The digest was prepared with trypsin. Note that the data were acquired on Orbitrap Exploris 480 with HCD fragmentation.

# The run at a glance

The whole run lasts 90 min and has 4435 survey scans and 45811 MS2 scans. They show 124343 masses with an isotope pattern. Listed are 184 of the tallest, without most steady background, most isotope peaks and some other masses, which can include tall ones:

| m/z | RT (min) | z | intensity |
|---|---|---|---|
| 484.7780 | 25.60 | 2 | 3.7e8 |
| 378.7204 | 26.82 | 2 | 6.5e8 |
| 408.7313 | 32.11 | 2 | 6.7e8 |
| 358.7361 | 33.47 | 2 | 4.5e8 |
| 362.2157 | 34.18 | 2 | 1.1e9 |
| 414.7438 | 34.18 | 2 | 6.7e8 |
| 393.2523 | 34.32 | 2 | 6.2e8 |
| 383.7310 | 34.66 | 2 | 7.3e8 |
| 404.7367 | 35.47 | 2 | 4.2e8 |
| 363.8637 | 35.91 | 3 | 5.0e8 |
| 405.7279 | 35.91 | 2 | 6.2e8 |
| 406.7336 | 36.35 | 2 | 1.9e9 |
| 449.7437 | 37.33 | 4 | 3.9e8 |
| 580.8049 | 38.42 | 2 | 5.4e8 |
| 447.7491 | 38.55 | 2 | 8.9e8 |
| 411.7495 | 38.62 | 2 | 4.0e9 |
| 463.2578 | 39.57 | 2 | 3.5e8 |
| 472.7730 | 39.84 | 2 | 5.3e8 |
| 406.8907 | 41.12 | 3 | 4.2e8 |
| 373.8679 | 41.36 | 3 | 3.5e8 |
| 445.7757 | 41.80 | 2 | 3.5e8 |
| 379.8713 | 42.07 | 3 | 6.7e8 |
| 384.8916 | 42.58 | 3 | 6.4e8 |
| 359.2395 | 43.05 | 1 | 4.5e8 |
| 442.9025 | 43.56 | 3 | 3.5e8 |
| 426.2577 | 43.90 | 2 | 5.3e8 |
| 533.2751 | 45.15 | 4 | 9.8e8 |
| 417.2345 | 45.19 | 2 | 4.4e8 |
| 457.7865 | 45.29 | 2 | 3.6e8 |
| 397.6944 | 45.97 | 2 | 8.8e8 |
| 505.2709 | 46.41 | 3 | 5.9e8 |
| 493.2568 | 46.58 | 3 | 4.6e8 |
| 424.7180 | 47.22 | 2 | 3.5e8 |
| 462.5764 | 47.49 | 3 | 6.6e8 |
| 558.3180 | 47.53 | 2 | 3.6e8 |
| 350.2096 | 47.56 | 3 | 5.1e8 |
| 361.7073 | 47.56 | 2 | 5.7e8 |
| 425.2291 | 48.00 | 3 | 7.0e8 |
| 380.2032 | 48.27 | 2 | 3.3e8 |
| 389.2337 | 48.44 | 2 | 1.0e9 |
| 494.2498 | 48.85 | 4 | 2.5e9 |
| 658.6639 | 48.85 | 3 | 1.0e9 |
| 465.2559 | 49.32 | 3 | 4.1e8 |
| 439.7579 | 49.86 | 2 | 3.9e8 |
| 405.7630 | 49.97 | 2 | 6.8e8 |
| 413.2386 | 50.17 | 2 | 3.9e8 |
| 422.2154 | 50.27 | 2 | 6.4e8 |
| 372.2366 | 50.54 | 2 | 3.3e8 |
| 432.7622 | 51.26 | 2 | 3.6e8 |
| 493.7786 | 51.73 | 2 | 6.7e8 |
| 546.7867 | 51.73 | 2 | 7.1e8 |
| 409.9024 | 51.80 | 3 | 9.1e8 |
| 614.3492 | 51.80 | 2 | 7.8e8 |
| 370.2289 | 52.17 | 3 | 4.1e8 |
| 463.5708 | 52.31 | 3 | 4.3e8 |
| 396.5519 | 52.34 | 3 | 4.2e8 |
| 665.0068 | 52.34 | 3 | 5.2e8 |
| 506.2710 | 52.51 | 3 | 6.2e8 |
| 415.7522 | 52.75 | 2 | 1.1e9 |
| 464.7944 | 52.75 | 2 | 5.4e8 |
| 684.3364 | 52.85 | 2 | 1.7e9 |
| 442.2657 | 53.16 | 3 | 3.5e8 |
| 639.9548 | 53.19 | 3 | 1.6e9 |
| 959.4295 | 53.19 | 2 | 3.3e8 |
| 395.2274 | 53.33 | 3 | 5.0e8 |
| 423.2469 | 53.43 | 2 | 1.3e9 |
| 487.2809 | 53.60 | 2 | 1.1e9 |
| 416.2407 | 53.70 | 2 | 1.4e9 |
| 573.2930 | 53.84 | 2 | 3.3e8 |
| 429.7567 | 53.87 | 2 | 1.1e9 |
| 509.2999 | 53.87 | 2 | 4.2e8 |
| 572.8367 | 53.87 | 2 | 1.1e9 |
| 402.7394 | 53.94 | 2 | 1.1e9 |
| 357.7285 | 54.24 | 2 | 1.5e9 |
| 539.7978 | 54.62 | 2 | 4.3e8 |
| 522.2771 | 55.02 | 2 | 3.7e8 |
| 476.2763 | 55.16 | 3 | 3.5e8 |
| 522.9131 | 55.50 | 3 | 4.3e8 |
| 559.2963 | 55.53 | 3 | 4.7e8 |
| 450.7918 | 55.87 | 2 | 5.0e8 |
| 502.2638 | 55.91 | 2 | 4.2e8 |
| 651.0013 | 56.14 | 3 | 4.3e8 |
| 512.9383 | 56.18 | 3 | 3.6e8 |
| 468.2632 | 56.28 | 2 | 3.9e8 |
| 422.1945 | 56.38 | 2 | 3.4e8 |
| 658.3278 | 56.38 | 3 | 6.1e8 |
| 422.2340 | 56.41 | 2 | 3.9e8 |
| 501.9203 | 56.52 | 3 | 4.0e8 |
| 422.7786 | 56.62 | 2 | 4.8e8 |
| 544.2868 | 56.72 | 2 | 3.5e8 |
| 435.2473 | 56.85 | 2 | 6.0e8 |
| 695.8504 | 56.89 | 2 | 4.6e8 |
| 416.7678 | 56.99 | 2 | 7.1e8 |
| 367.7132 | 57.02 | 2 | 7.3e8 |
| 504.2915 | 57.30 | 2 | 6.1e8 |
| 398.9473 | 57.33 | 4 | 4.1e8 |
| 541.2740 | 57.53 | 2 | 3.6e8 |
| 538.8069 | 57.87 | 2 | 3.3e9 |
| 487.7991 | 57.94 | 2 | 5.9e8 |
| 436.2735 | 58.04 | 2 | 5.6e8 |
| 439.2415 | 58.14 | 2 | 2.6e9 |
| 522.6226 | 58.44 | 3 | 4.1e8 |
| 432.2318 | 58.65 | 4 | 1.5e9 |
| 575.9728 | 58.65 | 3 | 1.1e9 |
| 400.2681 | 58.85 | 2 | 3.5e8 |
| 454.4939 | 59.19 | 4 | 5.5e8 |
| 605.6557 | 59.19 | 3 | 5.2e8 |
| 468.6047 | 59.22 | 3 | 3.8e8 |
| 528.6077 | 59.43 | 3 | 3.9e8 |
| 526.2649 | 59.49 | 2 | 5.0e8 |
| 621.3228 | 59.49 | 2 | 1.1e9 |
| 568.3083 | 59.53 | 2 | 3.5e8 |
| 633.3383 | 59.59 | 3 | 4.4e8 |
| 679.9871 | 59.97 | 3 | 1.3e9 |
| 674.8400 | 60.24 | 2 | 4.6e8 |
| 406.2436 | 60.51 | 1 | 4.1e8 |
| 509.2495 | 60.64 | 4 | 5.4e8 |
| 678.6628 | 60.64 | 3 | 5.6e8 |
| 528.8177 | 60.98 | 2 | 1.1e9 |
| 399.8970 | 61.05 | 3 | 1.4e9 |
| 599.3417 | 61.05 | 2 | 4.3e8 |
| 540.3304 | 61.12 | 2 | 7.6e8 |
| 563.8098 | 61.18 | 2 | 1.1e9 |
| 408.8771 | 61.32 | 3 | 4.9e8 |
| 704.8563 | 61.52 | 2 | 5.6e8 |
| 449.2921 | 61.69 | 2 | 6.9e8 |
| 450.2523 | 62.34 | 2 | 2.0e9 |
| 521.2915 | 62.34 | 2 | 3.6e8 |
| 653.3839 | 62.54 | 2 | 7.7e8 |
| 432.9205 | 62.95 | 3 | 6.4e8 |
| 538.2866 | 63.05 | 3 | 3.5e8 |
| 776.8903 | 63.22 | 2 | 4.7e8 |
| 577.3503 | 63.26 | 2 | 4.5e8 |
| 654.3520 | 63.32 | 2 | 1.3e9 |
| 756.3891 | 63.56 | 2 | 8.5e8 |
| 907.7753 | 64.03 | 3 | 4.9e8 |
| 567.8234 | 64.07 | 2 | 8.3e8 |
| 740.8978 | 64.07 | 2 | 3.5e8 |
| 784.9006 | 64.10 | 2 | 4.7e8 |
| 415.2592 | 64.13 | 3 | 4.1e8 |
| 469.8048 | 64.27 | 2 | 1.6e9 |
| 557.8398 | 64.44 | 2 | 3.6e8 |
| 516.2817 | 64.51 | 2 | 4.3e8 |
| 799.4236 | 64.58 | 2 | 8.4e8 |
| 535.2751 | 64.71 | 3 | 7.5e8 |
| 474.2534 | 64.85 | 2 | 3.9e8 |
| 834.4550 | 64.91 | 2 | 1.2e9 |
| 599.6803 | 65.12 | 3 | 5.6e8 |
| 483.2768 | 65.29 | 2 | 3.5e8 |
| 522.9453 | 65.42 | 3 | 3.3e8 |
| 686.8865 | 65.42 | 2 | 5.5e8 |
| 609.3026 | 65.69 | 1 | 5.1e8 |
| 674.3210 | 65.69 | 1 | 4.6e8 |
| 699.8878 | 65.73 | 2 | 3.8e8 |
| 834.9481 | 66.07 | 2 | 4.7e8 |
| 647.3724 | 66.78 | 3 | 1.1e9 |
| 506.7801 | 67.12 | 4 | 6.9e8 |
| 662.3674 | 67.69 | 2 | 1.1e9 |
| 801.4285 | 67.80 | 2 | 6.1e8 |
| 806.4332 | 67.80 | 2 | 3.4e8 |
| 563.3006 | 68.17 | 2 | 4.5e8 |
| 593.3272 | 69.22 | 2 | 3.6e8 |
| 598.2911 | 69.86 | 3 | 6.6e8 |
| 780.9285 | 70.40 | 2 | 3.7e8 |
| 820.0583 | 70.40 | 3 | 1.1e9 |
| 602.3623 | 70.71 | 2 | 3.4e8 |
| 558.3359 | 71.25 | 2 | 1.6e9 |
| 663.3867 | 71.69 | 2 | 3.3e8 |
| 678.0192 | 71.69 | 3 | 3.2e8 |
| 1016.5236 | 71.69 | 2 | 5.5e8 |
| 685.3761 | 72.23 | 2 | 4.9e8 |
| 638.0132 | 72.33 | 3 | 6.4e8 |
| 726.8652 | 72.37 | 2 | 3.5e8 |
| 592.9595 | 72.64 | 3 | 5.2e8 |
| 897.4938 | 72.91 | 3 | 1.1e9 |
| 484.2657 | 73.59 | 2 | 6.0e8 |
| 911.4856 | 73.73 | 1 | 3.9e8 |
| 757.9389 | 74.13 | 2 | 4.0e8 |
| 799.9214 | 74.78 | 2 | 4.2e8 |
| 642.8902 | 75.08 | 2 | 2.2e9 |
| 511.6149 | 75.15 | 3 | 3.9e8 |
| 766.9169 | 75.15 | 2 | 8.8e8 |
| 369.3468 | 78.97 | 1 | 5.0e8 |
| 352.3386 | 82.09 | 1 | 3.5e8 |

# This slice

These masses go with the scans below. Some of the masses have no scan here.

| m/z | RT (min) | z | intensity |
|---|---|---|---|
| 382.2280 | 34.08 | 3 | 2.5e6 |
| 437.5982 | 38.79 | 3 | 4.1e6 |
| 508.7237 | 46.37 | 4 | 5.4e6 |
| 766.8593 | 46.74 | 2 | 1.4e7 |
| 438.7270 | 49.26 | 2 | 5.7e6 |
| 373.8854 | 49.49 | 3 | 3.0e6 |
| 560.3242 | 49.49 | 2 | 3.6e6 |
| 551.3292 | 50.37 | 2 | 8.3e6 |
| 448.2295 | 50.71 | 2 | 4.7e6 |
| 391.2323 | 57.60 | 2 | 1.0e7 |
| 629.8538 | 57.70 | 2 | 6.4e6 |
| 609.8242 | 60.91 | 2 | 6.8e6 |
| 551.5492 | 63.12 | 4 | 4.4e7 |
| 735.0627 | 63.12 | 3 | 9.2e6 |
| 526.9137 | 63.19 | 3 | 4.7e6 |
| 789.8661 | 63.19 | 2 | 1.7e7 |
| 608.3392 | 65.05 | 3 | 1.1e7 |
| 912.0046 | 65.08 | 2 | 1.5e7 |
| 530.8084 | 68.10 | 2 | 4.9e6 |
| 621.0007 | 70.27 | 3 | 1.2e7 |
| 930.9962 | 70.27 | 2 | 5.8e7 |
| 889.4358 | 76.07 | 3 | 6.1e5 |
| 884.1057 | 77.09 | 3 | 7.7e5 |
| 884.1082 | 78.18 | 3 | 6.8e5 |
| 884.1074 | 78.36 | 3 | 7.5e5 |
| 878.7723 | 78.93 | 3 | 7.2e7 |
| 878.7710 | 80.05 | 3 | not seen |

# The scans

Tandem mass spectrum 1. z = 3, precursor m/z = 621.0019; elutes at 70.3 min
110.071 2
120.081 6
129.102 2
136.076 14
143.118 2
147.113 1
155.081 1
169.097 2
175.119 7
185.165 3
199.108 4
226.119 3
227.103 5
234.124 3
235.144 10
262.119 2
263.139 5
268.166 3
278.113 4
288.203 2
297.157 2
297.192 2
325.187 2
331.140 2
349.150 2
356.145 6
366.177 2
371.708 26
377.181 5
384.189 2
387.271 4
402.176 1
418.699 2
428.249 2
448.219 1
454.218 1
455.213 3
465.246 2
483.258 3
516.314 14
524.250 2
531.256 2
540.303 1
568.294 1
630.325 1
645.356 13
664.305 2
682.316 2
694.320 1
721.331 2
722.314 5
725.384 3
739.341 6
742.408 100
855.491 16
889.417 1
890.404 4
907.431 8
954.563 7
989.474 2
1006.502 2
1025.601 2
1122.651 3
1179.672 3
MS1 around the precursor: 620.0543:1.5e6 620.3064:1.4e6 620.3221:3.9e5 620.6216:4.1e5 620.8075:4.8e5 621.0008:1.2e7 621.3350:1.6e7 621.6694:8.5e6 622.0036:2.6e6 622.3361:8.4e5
ID: VYNFSAGPAVLPEEVLR, very strong
Fragment assignments: immonium F 120.081 | immonium Y 136.076 | internal GP 155.081 | internal PA 169.097 | y1 175.119 | internal PE-CO 199.108 | internal AGP 226.119 | internal PE 227.103 | internal NF-CO 234.124 | a2 235.144 | internal NF 262.119 | b2 263.139 | internal PAV 268.166 | internal YN 278.113 | y2 288.203 | internal AGPA 297.157 | internal GPAV 325.187 | internal NFS-H2O 331.140 | internal NFS 349.150 | internal PEE 356.145 | y6^2 371.708 | b3 377.181 | y3 387.271 | y7^2 428.249 | internal PEEV 455.213 | y4 516.314 | b4 524.250 | internal PEEVL 568.294 | y5 645.356 | b6-H2O 664.305 | b6 682.316 | b7-H2O 721.331 | b7-NH3 722.314 | y6-NH3 725.384 | b7 739.341 | y6 742.408 | y7 855.491 | b9-H2O 889.417 | b9-NH3 890.404 | b9 907.431 | y8 954.563 | b10-NH3 989.474 | b10 1006.502 | y9 1025.601 | y10 1122.651 | y11 1179.672

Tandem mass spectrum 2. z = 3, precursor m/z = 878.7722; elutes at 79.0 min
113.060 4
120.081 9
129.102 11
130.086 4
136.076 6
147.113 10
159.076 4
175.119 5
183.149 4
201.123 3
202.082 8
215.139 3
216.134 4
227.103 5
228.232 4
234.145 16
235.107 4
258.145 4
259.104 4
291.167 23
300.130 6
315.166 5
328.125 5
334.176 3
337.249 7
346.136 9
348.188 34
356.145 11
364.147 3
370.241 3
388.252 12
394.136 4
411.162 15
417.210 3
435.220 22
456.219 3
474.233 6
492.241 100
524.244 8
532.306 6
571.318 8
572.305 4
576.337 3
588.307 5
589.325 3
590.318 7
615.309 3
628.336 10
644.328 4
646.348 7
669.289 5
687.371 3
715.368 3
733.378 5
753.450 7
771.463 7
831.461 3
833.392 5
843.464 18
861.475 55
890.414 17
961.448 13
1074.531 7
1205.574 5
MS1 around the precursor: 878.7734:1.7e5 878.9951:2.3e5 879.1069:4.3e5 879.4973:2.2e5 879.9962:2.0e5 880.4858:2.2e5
ID: SNIAQTLAEMGVTLMLAGNMGEGAVR, strong
Fragment assignments: y1 175.119 | b2 202.082 | b3 315.166 | y6 588.307 | b6 615.309 | y8 833.392 | y9 890.414 | y10 961.448 | y11 1074.531 | y12 1205.574

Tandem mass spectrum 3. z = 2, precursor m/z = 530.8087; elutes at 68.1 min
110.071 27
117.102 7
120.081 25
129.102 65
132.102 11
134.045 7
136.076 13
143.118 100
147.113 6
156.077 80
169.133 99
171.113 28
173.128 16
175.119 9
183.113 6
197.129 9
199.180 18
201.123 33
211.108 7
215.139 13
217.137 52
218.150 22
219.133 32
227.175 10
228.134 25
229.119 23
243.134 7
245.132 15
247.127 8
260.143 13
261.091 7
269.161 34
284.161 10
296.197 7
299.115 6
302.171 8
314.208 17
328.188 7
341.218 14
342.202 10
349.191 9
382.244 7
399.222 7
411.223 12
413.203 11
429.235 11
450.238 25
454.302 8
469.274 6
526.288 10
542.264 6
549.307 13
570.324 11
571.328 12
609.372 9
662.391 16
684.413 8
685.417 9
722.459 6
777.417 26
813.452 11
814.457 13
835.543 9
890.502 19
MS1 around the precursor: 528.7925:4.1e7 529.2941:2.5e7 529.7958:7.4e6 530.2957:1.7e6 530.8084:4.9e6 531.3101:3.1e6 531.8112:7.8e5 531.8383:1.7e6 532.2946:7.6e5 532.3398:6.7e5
ID: GIIDLVTMKA, very strong
Fragment assignments: a2 143.118 | b2 171.113 | y2-NH3 201.123 | y2 218.150 | internal LVT-H2O 296.197 | internal LVT 314.208 | internal DLV 328.188 | internal IID 342.202 | y3 349.191 | b4 399.222 | internal DLVT 429.235 | y4 450.238 | y5 549.307 | y6 662.391 | y7 777.417 | y8 890.502

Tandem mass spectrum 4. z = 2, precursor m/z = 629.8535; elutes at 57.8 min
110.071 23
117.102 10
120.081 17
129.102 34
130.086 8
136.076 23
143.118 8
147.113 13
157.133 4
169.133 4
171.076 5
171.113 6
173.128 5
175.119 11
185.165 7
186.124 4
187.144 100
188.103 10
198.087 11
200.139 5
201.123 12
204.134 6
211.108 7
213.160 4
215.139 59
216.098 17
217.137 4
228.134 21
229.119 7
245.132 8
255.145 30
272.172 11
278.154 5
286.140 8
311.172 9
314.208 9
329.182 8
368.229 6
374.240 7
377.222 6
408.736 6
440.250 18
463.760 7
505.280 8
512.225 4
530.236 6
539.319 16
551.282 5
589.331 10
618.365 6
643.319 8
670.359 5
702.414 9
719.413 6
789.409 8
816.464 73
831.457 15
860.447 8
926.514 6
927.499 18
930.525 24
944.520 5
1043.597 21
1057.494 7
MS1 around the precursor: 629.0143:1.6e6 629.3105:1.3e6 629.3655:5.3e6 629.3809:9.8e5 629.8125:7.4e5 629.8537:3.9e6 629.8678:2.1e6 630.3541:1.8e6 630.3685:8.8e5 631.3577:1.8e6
ID: NTIVELSQGLGK, very strong
Fragment assignments: y1-H2O 129.102 | y1-NH3 130.086 | y1 147.113 | y2-H2O 186.124 | a2 188.103 | b2-H2O 198.087 | y2 204.134 | b2 216.098 | b3-H2O 311.172 | b3 329.182 | y4 374.240 | y6 589.331 | y7 702.414 | y8 831.457 | y9 930.525

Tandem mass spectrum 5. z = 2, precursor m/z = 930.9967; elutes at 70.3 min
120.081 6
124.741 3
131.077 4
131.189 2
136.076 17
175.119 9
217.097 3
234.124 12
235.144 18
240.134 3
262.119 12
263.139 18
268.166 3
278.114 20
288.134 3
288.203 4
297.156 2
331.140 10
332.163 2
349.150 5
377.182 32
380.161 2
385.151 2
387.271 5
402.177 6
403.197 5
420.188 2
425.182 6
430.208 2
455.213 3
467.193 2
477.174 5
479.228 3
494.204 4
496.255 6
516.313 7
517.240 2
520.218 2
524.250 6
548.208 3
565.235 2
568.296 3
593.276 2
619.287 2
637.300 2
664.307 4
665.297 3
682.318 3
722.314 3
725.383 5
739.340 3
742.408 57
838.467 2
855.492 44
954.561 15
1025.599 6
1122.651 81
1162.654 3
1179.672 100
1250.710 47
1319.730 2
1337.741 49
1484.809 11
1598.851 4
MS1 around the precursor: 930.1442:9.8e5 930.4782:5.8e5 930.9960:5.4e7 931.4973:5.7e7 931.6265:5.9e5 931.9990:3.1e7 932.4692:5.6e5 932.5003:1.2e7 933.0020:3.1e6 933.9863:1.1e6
The same neutral mass as scan 1, in a different charge state and at about the same time. Shared peaks include scan 1's y3, y4, y6, y7, y8, y9, y10 and y11.
ID: VYNFSAGPAVLPEEVLR, very strong
Fragment assignments: immonium F 120.081 | immonium Y 136.076 | y1 175.119 | internal NF-CO 234.124 | a2 235.144 | internal NF 262.119 | b2 263.139 | internal PAV 268.166 | internal YN 278.114 | y2 288.203 | internal AGPA 297.156 | internal NFS-H2O 331.140 | internal NFS 349.150 | b3 377.182 | y3 387.271 | internal NFSA 420.188 | internal YNF 425.182 | internal PEEV 455.213 | a4 496.255 | y4 516.313 | b4 524.250 | internal PEEVL 568.296 | b5-H2O 593.276 | b6-H2O 664.307 | b6-NH3 665.297 | b6 682.318 | b7-NH3 722.314 | y6-NH3 725.383 | b7 739.340 | y6 742.408 | y7-NH3 838.467 | y7 855.492 | y8 954.561 | y9 1025.599 | y10 1122.651 | y11-NH3 1162.654 | y11 1179.672 | y12 1250.710 | y13-H2O 1319.730 | y13 1337.741 | y14 1484.809 | y15 1598.851

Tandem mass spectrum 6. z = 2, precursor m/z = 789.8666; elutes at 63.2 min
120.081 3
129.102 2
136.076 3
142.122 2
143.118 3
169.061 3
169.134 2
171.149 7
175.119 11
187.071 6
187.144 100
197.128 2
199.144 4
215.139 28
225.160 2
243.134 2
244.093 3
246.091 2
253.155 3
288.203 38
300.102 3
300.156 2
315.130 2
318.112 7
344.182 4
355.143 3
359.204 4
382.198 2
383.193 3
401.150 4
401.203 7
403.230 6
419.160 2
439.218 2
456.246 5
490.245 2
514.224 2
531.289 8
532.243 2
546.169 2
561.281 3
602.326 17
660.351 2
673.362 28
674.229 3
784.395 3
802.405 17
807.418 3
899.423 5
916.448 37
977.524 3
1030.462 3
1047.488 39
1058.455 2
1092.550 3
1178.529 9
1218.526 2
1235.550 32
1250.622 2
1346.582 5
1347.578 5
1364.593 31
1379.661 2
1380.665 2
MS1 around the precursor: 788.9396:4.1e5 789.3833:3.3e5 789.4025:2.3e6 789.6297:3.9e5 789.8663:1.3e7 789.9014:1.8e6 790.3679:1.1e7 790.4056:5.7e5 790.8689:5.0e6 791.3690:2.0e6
ID: TIEGMMNEAAQDLR, very strong
Fragment assignments: internal EG-H2O 169.061 | y1 175.119 | internal EG 187.071 | a2 187.144 | b2-H2O 197.128 | b2 215.139 | internal IE 243.134 | internal NE 244.093 | internal MN 246.091 | y2 288.203 | internal EGM-H2O 300.102 | internal IEG 300.156 | internal NEA 315.130 | internal EGM 318.112 | b3 344.182 | b4-H2O 383.193 | b4 401.203 | y3 403.230 | y4 531.289 | b5 532.243 | y5 602.326 | y6 673.362 | y7-H2O 784.395 | y7 802.405 | y8-NH3 899.423 | y8 916.448 | y9-NH3 1030.462 | y9 1047.488 | y10 1178.529 | y11-NH3 1218.526 | y11 1235.550 | y12-H2O 1346.582 | y12-NH3 1347.578 | y12 1364.593

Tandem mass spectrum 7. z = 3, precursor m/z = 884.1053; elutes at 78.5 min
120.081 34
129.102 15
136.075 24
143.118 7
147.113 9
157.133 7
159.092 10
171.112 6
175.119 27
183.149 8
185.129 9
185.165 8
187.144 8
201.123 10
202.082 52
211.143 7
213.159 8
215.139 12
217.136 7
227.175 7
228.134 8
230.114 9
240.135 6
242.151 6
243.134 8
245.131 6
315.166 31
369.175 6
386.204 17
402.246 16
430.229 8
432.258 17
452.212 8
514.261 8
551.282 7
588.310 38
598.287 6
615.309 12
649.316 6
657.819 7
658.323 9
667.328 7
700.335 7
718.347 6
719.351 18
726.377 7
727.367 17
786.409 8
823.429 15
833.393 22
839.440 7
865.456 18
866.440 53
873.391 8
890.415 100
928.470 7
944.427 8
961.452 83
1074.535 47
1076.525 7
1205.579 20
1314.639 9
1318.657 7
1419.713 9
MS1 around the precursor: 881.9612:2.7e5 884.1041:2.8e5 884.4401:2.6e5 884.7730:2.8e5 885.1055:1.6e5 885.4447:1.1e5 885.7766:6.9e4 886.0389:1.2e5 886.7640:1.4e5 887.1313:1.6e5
Against scan 2, this peptide measures about 16.00 Da heavier. Recurring here: that scan's b6, y1, y6, y8, y9, y10, y11 and y12.
ID: SNIAQTLAEM[Oxidation]GVTLMLAGNMGEGAVR, very strong
Fragment assignments: internal AV-CO 143.118 | internal IA-CO 157.133 | internal AV 171.112 | y1 175.119 | internal IA 185.129 | internal TL-CO 187.144 | internal VT 201.123 | b2 202.082 | internal TL 215.139 | internal LM-CO 217.136 | internal NI 228.134 | internal QT 230.114 | internal LAG 242.151 | internal LM 245.131 | b3 315.166 | b4-NH3 369.175 | b4 386.204 | y4 402.246 | b5 514.261 | y6 588.310 | b6-NH3 598.287 | b6 615.309 | y7 719.351 | y8 833.393 | y9-NH3 873.391 | y9 890.415 | b9 928.470 | y10-NH3 944.427 | y10 961.452 | y11 1074.535 | y12 1205.579 | b13-H2O 1314.639 | y13 1318.657 | y14 1419.713

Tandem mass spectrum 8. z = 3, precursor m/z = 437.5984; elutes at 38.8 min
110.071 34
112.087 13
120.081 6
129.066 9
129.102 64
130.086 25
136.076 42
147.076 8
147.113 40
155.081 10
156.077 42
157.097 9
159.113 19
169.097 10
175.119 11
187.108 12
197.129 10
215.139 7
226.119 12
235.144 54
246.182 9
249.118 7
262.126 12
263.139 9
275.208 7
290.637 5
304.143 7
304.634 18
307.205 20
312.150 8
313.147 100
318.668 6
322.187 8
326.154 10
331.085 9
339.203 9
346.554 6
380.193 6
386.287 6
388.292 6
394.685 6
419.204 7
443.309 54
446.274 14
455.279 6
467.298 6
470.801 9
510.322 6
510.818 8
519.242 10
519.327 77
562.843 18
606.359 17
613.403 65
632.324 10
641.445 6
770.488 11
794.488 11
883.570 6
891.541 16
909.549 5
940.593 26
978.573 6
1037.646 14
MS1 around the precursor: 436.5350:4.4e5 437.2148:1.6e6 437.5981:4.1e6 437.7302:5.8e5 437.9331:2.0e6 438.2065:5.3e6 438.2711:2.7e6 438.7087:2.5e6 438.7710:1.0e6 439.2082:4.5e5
ID: VSSPGIERPLKK, moderate; VSSPGLERPLKK, very weak
Mass alone cannot separate the I and L versions.
Fragment assignments, taking the likeliest candidate: immonium R-NH3 112.087 | y1-H2O 129.102 | y1-NH3 130.086 | y1 147.113 | a2 159.113 | b2-H2O 169.097 | b2 187.108 | y2 275.208 | y9^3 346.554 | y3 388.292 | y8^2 470.801 | y9-H2O^2 510.322 | y9-NH3^2 510.818 | y9^2 519.327 | y10^2 562.843 | y11^2 606.359 | y5 641.445 | y6 770.488 | y7 883.570 | y8 940.593 | y9 1037.646

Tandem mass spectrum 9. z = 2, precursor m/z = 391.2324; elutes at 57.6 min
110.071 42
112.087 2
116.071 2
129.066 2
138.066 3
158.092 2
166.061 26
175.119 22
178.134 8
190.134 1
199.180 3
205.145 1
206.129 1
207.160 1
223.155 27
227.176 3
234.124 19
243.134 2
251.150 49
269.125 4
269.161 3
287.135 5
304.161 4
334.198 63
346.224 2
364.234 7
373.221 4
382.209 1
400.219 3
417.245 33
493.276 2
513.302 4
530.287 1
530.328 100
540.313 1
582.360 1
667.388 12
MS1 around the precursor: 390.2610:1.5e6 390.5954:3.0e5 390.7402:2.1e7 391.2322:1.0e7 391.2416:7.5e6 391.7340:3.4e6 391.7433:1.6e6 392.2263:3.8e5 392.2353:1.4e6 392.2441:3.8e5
ID: AGASIIHL, moderate
Fragment assignments: immonium H 110.071 | b2 129.066 | y2-H2O 251.150 | b4-H2O 269.125 | y2 269.161 | b4 287.135 | y3-H2O 364.234 | b5-H2O 382.209 | b5 400.219 | b6 513.302 | y5 582.360

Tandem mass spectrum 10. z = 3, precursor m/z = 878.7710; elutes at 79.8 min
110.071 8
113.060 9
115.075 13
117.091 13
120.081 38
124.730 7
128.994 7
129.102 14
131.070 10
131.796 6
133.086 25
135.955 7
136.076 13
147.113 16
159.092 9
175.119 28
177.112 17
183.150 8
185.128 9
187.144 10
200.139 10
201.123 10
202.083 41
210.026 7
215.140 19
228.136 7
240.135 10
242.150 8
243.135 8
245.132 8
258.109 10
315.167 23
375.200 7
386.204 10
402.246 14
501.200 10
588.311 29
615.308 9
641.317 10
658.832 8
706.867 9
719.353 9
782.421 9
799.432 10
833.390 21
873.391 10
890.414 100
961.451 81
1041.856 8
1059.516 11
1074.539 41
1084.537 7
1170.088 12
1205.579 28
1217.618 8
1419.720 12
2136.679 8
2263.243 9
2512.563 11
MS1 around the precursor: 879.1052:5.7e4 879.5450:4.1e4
The same precursor as scan 2. The peaks in common include scan 2's b6, y1, y6, y8, y9, y10, y11 and y12.
ID: SNIAQTLAEMGVTLMLAGNMGEGAVR, very strong
Fragment assignments: y1 175.119 | internal IA 185.128 | internal TL-CO 187.144 | internal NI-CO 200.139 | internal VT 201.123 | b2 202.083 | internal TL 215.140 | internal NI 228.136 | internal LAG 242.150 | internal LM 245.132 | internal EGA 258.109 | b3 315.167 | b4 386.204 | y4 402.246 | y6 588.311 | b6 615.308 | y7 719.353 | b8 799.432 | y8 833.390 | y9-NH3 873.391 | y9 890.414 | y10 961.451 | b10 1059.516 | y11 1074.539 | y12 1205.579 | y14 1419.720

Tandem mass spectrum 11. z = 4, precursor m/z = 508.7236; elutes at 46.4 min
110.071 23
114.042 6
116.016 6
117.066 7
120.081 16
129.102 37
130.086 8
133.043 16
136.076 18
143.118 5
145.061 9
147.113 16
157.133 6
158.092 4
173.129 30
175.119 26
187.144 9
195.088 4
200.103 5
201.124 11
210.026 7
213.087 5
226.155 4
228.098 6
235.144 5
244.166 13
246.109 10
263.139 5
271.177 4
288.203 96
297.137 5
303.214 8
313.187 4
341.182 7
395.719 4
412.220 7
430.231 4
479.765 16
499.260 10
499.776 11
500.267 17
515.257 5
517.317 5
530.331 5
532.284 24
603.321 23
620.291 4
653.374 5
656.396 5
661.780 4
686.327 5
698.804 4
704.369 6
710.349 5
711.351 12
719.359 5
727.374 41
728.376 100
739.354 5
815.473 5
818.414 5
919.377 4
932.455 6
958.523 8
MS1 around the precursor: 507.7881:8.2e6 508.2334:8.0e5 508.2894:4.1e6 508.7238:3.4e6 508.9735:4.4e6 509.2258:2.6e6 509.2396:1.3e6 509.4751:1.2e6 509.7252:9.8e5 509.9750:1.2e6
ID: no peptide assigned

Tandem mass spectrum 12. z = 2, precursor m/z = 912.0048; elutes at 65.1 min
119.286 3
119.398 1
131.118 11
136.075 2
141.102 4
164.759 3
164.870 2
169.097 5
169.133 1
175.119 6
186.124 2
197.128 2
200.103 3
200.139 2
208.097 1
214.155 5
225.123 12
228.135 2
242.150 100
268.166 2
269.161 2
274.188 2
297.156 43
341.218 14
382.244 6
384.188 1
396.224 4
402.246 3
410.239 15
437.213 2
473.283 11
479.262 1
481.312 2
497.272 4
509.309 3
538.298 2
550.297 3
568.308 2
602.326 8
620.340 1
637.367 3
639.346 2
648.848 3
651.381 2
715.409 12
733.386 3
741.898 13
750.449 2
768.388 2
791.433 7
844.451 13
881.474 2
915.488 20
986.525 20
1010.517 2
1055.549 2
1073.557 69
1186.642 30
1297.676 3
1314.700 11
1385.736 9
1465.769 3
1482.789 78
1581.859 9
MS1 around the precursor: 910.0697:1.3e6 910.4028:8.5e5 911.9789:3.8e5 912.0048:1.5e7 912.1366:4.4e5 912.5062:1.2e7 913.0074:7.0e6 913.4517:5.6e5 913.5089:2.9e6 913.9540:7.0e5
ID: IQVPAQISAAELEAQVR, very strong
Fragment assignments: internal PA-CO 141.102 | internal PA 169.097 | internal VP-CO 169.133 | y1 175.119 | internal VP 197.128 | internal AQ 200.103 | internal QV-CO 200.139 | a2 214.155 | b2-NH3 225.123 | internal QV 228.135 | b2 242.150 | internal VPA 268.166 | y2 274.188 | internal PAQ 297.156 | b3 341.218 | internal QVPA 396.224 | y3 402.246 | internal PAQI 410.239 | y4 473.283 | a5 481.312 | internal PAQIS 497.272 | b5 509.309 | internal PAQISA 568.308 | y5 602.326 | b6-NH3 620.340 | b6 637.367 | y12-H2O^2 648.848 | y6 715.409 | y14-NH3^2 733.386 | y14^2 741.898 | b7 750.449 | y15^2 791.433 | y7 844.451 | y8 915.488 | y9 986.525 | y10-H2O 1055.549 | y10 1073.557 | y11 1186.642 | y12-NH3 1297.676 | y12 1314.700 | y13 1385.736 | y14-NH3 1465.769 | y14 1482.789 | y15 1581.859

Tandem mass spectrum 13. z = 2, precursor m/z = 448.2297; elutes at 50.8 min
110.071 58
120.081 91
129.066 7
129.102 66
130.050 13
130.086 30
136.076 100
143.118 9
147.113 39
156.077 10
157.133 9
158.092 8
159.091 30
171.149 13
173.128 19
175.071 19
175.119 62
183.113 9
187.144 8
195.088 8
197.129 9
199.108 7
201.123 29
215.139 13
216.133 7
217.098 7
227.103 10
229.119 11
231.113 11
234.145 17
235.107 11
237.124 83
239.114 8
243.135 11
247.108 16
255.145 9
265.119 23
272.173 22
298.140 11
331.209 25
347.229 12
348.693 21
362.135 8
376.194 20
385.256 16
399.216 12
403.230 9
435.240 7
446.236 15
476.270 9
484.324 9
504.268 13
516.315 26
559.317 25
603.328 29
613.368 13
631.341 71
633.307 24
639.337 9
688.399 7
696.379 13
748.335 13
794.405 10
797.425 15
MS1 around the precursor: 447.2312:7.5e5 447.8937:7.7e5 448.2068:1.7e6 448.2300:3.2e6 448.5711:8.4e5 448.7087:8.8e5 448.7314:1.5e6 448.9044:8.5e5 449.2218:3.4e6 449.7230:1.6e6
ID: TYDLIDR, very strong
Fragment assignments: immonium Y 136.076 | y1-NH3 158.092 | y1 175.119 | a2 237.124 | b2-H2O 247.108 | b2 265.119 | b3-H2O 362.135 | y3 403.230 | y4 516.315 | y5 631.341 | y6 794.405

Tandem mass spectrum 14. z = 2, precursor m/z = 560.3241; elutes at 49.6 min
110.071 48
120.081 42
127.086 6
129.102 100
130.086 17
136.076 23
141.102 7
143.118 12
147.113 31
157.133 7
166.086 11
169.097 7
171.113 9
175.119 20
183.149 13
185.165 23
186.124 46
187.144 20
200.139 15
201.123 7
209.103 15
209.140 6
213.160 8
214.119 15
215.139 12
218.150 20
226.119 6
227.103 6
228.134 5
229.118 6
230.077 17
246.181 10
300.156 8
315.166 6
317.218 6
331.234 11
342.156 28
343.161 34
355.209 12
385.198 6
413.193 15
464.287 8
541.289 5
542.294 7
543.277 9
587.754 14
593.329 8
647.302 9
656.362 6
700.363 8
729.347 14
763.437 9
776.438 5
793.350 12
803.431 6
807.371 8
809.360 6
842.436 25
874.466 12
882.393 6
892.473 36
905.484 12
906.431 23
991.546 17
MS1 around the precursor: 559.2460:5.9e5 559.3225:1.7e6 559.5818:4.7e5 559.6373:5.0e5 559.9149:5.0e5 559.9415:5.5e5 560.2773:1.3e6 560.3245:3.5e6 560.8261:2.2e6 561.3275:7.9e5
ID: KVEAVEFAVK, strong; KVDAIEFAVK, very weak
More than one sequence is compatible with the scan.
Fragment assignments, taking the likeliest candidate: immonium F 120.081 | y1-H2O 129.102 | y1-NH3 130.086 | y1 147.113 | y2 246.181 | internal VEA 300.156 | y3 317.218 | y4 464.287 | y5 593.329 | b6 656.362 | y7 763.437 | b7 803.431 | b8 874.466 | y8 892.473 | y9 991.546

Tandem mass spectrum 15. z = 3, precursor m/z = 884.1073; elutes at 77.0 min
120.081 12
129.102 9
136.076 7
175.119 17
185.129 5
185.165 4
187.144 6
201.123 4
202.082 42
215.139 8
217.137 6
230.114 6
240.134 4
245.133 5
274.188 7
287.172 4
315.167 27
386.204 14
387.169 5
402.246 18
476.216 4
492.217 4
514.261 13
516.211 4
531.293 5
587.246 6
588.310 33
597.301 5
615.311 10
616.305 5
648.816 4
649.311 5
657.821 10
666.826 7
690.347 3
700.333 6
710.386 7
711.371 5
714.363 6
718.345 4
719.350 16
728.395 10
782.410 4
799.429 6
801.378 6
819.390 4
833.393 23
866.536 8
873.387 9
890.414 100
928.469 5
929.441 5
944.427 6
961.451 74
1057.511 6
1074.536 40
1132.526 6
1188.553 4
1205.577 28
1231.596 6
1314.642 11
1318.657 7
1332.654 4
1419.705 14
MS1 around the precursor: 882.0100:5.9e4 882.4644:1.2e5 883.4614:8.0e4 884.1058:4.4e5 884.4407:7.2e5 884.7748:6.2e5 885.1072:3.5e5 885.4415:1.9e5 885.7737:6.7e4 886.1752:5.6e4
Same precursor as scan 7, but 2 min earlier. Shared peaks include scan 7's y7, y8, y9, y10, y11, y12, y13 and y14.
ID: SNIAQTLAEM[Oxidation]GVTLMLAGNMGEGAVR, very strong
Fragment assignments: y1 175.119 | internal IA 185.129 | internal TL-CO 187.144 | internal VT 201.123 | b2 202.082 | internal TL 215.139 | internal LM-CO 217.137 | internal QT 230.114 | internal LM 245.133 | y2 274.188 | a3 287.172 | b3 315.167 | b4 386.204 | y4 402.246 | b5 514.261 | y5 531.293 | y6 588.310 | b6-H2O 597.301 | b6 615.311 | b7-H2O 710.386 | b7-NH3 711.371 | y7 719.350 | b7 728.395 | b8-NH3 782.410 | b8 799.429 | y8 833.393 | y9-NH3 873.387 | y9 890.414 | b9 928.469 | y10-NH3 944.427 | y10 961.451 | y11 1074.536 | b11 1132.526 | y12-NH3 1188.553 | y12 1205.577 | b12 1231.596 | b13-H2O 1314.642 | y13 1318.657 | b13 1332.654 | y14 1419.705

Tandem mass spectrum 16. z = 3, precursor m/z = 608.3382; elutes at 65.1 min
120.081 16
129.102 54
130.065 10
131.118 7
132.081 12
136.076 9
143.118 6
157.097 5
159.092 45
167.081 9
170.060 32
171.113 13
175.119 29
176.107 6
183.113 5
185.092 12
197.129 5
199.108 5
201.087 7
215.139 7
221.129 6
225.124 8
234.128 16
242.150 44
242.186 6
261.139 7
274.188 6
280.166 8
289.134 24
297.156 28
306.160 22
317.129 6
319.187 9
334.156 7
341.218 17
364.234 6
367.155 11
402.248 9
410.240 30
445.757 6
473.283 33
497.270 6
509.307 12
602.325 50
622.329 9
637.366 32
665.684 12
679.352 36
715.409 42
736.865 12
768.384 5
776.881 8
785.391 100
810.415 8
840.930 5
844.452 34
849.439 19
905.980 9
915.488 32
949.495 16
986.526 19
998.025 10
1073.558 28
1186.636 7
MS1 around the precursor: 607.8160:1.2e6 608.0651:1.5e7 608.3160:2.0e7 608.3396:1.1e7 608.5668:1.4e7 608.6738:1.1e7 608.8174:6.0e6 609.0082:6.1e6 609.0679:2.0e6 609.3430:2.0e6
The same neutral mass as scan 12, in a different charge state and at about the same time. The peaks in common include scan 12's y4, y5, y6, y7, y8, y9, y10 and y11.
ID: IQVPAQISAAELEAQVR, very strong
Fragment assignments: y1 175.119 | b2-NH3 225.124 | b2 242.150 | y2 274.188 | internal PAQ 297.156 | b3 341.218 | y3 402.248 | internal PAQI 410.240 | y4 473.283 | internal PAQIS 497.270 | b5 509.307 | y5 602.325 | b6 637.366 | y6 715.409 | y7 844.452 | y8 915.488 | y9 986.526 | y10 1073.558 | y11 1186.636

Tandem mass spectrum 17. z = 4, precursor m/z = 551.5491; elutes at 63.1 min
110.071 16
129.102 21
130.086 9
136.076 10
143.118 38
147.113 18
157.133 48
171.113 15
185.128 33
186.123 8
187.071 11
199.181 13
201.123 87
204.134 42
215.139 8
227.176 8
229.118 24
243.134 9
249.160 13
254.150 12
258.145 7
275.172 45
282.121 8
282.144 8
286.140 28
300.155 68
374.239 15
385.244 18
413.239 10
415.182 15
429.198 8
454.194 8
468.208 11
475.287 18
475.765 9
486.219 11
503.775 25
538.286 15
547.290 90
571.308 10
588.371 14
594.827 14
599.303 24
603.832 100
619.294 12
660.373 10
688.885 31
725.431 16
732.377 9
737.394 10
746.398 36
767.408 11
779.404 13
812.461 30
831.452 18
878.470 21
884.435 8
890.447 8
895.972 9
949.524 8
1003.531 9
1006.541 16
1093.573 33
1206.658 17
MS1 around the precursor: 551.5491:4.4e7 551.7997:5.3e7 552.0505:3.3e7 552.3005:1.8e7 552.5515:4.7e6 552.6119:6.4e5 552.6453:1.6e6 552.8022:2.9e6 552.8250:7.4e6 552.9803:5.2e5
ID: LADIEGIDGIISGHSHLTVAGK, very strong
Fragment assignments: immonium H 110.071 | y1-H2O 129.102 | y1-NH3 130.086 | internal GI-CO 143.118 | y1 147.113 | a2 157.133 | internal GI 171.113 | b2 185.128 | y2-H2O 186.123 | internal AD 187.071 | internal II-CO 199.181 | internal IS 201.123 | y2 204.134 | internal LT 215.139 | internal II 227.176 | internal DI 229.118 | internal IE 243.134 | y3-NH3 258.145 | y3 275.172 | internal SGH 282.121 | b3-H2O 282.144 | internal GID 286.140 | b3 300.155 | y4 374.239 | a4 385.244 | b4 413.239 | internal DIEG 415.182 | internal ADIE 429.198 | y5 475.287 | y10^2 503.775 | y11-H2O^2 538.286 | y11^2 547.290 | a6 571.308 | y6 588.371 | y12-H2O^2 594.827 | b6 599.303 | y12^2 603.832 | y13^2 660.373 | y14^2 688.885 | y7 725.431 | y15-H2O^2 737.394 | y15^2 746.398 | y8 812.461 | y17^2 831.452 | b9 884.435 | y18^2 895.972 | y9 949.524 | y10 1006.541 | y11 1093.573 | y12 1206.658

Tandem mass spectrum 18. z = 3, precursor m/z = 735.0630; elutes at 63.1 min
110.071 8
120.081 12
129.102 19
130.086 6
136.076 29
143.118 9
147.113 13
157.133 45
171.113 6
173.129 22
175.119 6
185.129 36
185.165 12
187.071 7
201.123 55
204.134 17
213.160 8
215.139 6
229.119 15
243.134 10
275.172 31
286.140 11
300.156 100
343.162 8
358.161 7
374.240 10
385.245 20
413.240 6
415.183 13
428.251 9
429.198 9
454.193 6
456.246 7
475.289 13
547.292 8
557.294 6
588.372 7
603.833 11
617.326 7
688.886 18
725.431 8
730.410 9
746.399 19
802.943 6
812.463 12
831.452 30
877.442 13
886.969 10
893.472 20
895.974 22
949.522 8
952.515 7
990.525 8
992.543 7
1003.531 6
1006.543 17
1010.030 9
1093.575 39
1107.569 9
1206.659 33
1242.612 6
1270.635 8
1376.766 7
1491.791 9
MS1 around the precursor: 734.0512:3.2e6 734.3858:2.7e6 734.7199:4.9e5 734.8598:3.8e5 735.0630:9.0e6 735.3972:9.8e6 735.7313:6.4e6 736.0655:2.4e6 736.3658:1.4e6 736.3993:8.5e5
Same neutral mass as scan 17, in a different charge state and at about the same time. Recurring here: scan 17's y11, y11^2, y12, y12^2, y14^2, y15^2, y17^2 and y18^2.
ID: LADIEGIDGIISGHSHLTVAGK, very strong
Fragment assignments: immonium H 110.071 | y1-H2O 129.102 | y1-NH3 130.086 | internal GI-CO 143.118 | y1 147.113 | a2 157.133 | internal GI 171.113 | internal IS-CO 173.129 | b2 185.129 | internal AD 187.071 | internal IS 201.123 | y2 204.134 | internal LT 215.139 | internal DI 229.119 | internal IE 243.134 | y3 275.172 | internal GID 286.140 | b3 300.156 | internal GIDG 343.162 | internal DIE 358.161 | y4 374.240 | a4 385.245 | b4 413.240 | internal DIEG 415.183 | internal ADIE 429.198 | y5 475.289 | y11^2 547.292 | y6 588.372 | y12^2 603.833 | y14^2 688.886 | y7 725.431 | y15^2 746.399 | y16^2 802.943 | y8 812.463 | y17^2 831.452 | y18-H2O^2 886.969 | y18^2 895.974 | y9 949.522 | y19^2 952.515 | y10 1006.543 | y20^2 1010.030 | y11 1093.575 | y12 1206.659 | y14 1376.766 | y15 1491.791

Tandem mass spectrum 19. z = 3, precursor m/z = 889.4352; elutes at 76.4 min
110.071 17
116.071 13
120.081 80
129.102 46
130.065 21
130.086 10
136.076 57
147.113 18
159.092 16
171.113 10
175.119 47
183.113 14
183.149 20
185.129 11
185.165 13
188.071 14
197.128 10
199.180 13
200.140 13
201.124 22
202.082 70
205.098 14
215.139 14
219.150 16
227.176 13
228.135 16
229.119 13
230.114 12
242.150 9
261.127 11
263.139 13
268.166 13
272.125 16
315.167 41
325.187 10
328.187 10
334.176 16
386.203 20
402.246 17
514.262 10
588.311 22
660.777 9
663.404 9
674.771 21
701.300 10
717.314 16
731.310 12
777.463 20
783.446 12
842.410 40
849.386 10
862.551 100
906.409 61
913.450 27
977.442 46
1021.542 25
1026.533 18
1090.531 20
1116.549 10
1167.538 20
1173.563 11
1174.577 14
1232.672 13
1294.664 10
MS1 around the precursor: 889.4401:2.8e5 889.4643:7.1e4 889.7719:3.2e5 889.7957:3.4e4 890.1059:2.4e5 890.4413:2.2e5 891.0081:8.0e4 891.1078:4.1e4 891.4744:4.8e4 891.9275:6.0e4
Compared with scan 15, the neutral mass is about 15.98 Da heavier. Shared peaks include that scan's b2, b3, b4, b5, y1, y4 and y6. Shifted by that mass: that scan's y8 to 849.386, y9 to 906.409, y10 to 977.442, y11 to 1090.531.
ID: SNIAQTLAEMGVTLM[Oxidation]LAGNM[Oxidation]GEGAVR, moderate; SNIAQTLAEM[Oxidation]GVTLMLAGNM[Oxidation]GEGAVR, very weak
The peaks do not settle the modification site.
Fragment assignments, taking the likeliest candidate: y1 175.119 | b2 202.082 | internal GAV 228.135 | internal LAG 242.150 | b3 315.167 | b4 386.203 | y4 402.246 | b5 514.262 | y6 588.311 | y9-CH4SO 842.410 | y8 849.386 | y9 906.409 | y10-CH4SO 913.450 | y10 977.442 | y11-CH4SO 1026.533 | y11 1090.531 | y12-CH4SO 1173.563

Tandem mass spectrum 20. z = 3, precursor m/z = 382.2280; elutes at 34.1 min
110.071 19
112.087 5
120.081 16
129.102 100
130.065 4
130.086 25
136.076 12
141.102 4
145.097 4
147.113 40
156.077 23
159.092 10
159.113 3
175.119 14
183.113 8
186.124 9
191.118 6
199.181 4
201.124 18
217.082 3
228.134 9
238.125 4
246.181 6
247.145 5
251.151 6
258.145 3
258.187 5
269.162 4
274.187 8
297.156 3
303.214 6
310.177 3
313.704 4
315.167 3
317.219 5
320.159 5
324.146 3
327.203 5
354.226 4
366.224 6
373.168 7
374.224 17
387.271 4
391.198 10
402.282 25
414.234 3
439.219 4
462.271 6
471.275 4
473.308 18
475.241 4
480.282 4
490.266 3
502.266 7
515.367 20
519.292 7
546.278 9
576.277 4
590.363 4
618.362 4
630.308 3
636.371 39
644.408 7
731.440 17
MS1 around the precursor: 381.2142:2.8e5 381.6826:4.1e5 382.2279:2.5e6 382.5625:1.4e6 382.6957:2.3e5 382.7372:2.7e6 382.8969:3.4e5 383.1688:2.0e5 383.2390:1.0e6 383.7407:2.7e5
ID: GKEVSEIVRK, very strong
Fragment assignments: immonium R-NH3 112.087 | y1-H2O 129.102 | y1-NH3 130.086 | y1 147.113 | b2 186.124 | y4^2 258.187 | b3-H2O 297.156 | y2 303.214 | y5-H2O^2 313.704 | b3 315.167 | y6^2 366.224 | y3 402.282 | b4 414.234 | y8-H2O^2 471.275 | y8^2 480.282 | y4 515.367 | b6 630.308 | y5 644.408 | y6 731.440
Likely interfering peptide: KYGVAVK/2 at m/z 382.74, with y2 246.181 | y3 317.219 | y5 473.308 | b5 519.292 | b6 618.362 | y6 636.371

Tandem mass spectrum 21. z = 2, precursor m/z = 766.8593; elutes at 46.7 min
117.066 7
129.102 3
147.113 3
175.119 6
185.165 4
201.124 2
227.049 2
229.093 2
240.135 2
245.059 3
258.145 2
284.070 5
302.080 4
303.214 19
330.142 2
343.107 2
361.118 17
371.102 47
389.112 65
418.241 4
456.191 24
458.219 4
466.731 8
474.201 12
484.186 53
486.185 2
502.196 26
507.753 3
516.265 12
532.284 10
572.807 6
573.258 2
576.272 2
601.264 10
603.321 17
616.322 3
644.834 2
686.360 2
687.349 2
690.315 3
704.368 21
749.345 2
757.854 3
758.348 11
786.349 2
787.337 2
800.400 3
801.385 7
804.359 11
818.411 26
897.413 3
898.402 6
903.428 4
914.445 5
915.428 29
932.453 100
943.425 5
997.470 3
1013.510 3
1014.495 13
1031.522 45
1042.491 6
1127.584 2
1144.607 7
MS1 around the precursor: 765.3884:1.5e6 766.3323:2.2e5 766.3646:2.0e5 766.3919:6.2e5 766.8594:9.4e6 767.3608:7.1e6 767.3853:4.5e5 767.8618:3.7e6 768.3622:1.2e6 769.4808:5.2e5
ID: no peptide assigned

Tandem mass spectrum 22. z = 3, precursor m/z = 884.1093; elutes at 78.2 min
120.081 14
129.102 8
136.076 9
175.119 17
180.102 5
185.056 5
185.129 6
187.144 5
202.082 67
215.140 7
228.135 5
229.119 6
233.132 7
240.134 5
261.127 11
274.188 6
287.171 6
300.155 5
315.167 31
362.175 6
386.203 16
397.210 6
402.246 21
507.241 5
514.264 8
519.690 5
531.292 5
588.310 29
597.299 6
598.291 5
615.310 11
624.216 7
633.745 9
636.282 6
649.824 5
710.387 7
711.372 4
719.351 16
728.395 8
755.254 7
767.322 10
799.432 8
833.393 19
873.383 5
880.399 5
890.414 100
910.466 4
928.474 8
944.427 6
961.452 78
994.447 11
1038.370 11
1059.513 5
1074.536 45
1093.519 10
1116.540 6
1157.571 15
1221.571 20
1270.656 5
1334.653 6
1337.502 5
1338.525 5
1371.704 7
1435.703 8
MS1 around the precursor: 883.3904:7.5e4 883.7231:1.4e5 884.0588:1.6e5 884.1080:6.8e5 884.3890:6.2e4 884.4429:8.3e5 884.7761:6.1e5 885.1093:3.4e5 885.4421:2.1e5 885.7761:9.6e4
The same precursor as scan 15. A modification may sit on another residue here, which would move the fragments between the two sites. The peaks in common include scan 15's y4, y5, y6, y7, y8, y9, y10 and y11.
ID: SNIAQTLAEMGVTLM[Oxidation]LAGNMGEGAVR, very strong
Fragment assignments: y1 175.119 | b2-NH3 185.056 | internal IA 185.129 | internal TL-CO 187.144 | b2 202.082 | internal TL 215.140 | internal NI 228.135 | internal LM[Oxidation]-CO 233.132 | internal LM[Oxidation] 261.127 | y2 274.188 | a3 287.171 | b3 315.167 | internal TLM[Oxidation] 362.175 | b4 386.203 | y4 402.246 | b5 514.264 | y5 531.292 | y6 588.310 | b6-H2O 597.299 | b6 615.310 | b7-H2O 710.387 | b7-NH3 711.372 | y7 719.351 | b7 728.395 | b8 799.432 | y8 833.393 | y9-NH3 873.383 | y9 890.414 | b9-H2O 910.466 | b9 928.474 | y10-NH3 944.427 | y10 961.452 | b10 1059.513 | y11 1074.536 | b11 1116.540 | y12-CH4SO 1157.571 | y12 1221.571 | y13-CH4SO 1270.656 | y13 1334.653 | y14-CH4SO 1371.704 | y14 1435.703

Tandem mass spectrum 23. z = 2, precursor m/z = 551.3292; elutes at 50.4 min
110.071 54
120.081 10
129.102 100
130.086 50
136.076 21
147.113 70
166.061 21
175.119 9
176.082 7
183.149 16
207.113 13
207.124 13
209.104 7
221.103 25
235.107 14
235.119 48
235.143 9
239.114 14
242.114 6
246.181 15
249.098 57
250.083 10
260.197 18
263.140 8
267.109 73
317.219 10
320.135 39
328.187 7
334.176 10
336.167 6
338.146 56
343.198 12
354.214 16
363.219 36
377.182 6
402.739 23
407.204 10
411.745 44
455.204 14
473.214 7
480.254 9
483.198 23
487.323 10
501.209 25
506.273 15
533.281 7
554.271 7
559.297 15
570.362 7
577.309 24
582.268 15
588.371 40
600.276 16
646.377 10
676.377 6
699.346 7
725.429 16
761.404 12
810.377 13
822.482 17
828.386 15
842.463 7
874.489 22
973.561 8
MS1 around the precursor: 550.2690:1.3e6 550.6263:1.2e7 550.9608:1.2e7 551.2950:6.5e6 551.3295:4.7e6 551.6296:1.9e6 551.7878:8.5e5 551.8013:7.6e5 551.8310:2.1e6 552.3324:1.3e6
ID: KVIDLGTDIK, strong
Fragment assignments: y1-H2O 129.102 | y1-NH3 130.086 | y1 147.113 | y2 260.197 | y6 646.377 | y7 761.404 | b8 842.463 | y8 874.489 | y9 973.561

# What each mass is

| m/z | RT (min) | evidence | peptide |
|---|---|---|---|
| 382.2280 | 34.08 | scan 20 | GKEVSEIVRK |
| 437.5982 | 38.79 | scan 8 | VSSPGIERPLKK (I or L uncertain) |
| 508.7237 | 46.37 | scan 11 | no label |
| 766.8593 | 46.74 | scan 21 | no label |
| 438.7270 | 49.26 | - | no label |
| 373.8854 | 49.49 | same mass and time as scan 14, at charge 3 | KVEAVEFAVK |
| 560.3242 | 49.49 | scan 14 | KVEAVEFAVK |
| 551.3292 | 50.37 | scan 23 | KVIDLGTDIK |
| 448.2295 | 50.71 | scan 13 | TYDLIDR |
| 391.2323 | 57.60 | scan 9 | AGASIIHL (uncertain) |
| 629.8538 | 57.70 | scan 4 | NTIVELSQGLGK |
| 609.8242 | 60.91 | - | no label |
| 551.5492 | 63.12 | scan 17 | LADIEGIDGIISGHSHLTVAGK |
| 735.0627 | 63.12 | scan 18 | LADIEGIDGIISGHSHLTVAGK |
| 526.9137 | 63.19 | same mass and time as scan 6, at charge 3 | TIEGMMNEAAQDLR |
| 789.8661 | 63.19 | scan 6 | TIEGMMNEAAQDLR |
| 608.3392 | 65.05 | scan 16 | IQVPAQISAAELEAQVR |
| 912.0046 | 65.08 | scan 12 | IQVPAQISAAELEAQVR |
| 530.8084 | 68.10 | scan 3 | GIIDLVTMKA |
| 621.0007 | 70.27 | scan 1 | VYNFSAGPAVLPEEVLR |
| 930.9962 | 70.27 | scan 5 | VYNFSAGPAVLPEEVLR |
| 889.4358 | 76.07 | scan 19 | SNIAQTLAEMGVTLM[Oxidation]LAGNM[Oxidation]GEGAVR (site uncertain) |
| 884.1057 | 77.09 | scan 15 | SNIAQTLAEM[Oxidation]GVTLMLAGNMGEGAVR |
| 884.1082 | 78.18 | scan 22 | SNIAQTLAEMGVTLM[Oxidation]LAGNMGEGAVR |
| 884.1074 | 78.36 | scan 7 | SNIAQTLAEM[Oxidation]GVTLMLAGNMGEGAVR |
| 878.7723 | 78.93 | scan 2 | SNIAQTLAEMGVTLMLAGNMGEGAVR |
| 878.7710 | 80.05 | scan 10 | SNIAQTLAEMGVTLMLAGNMGEGAVR |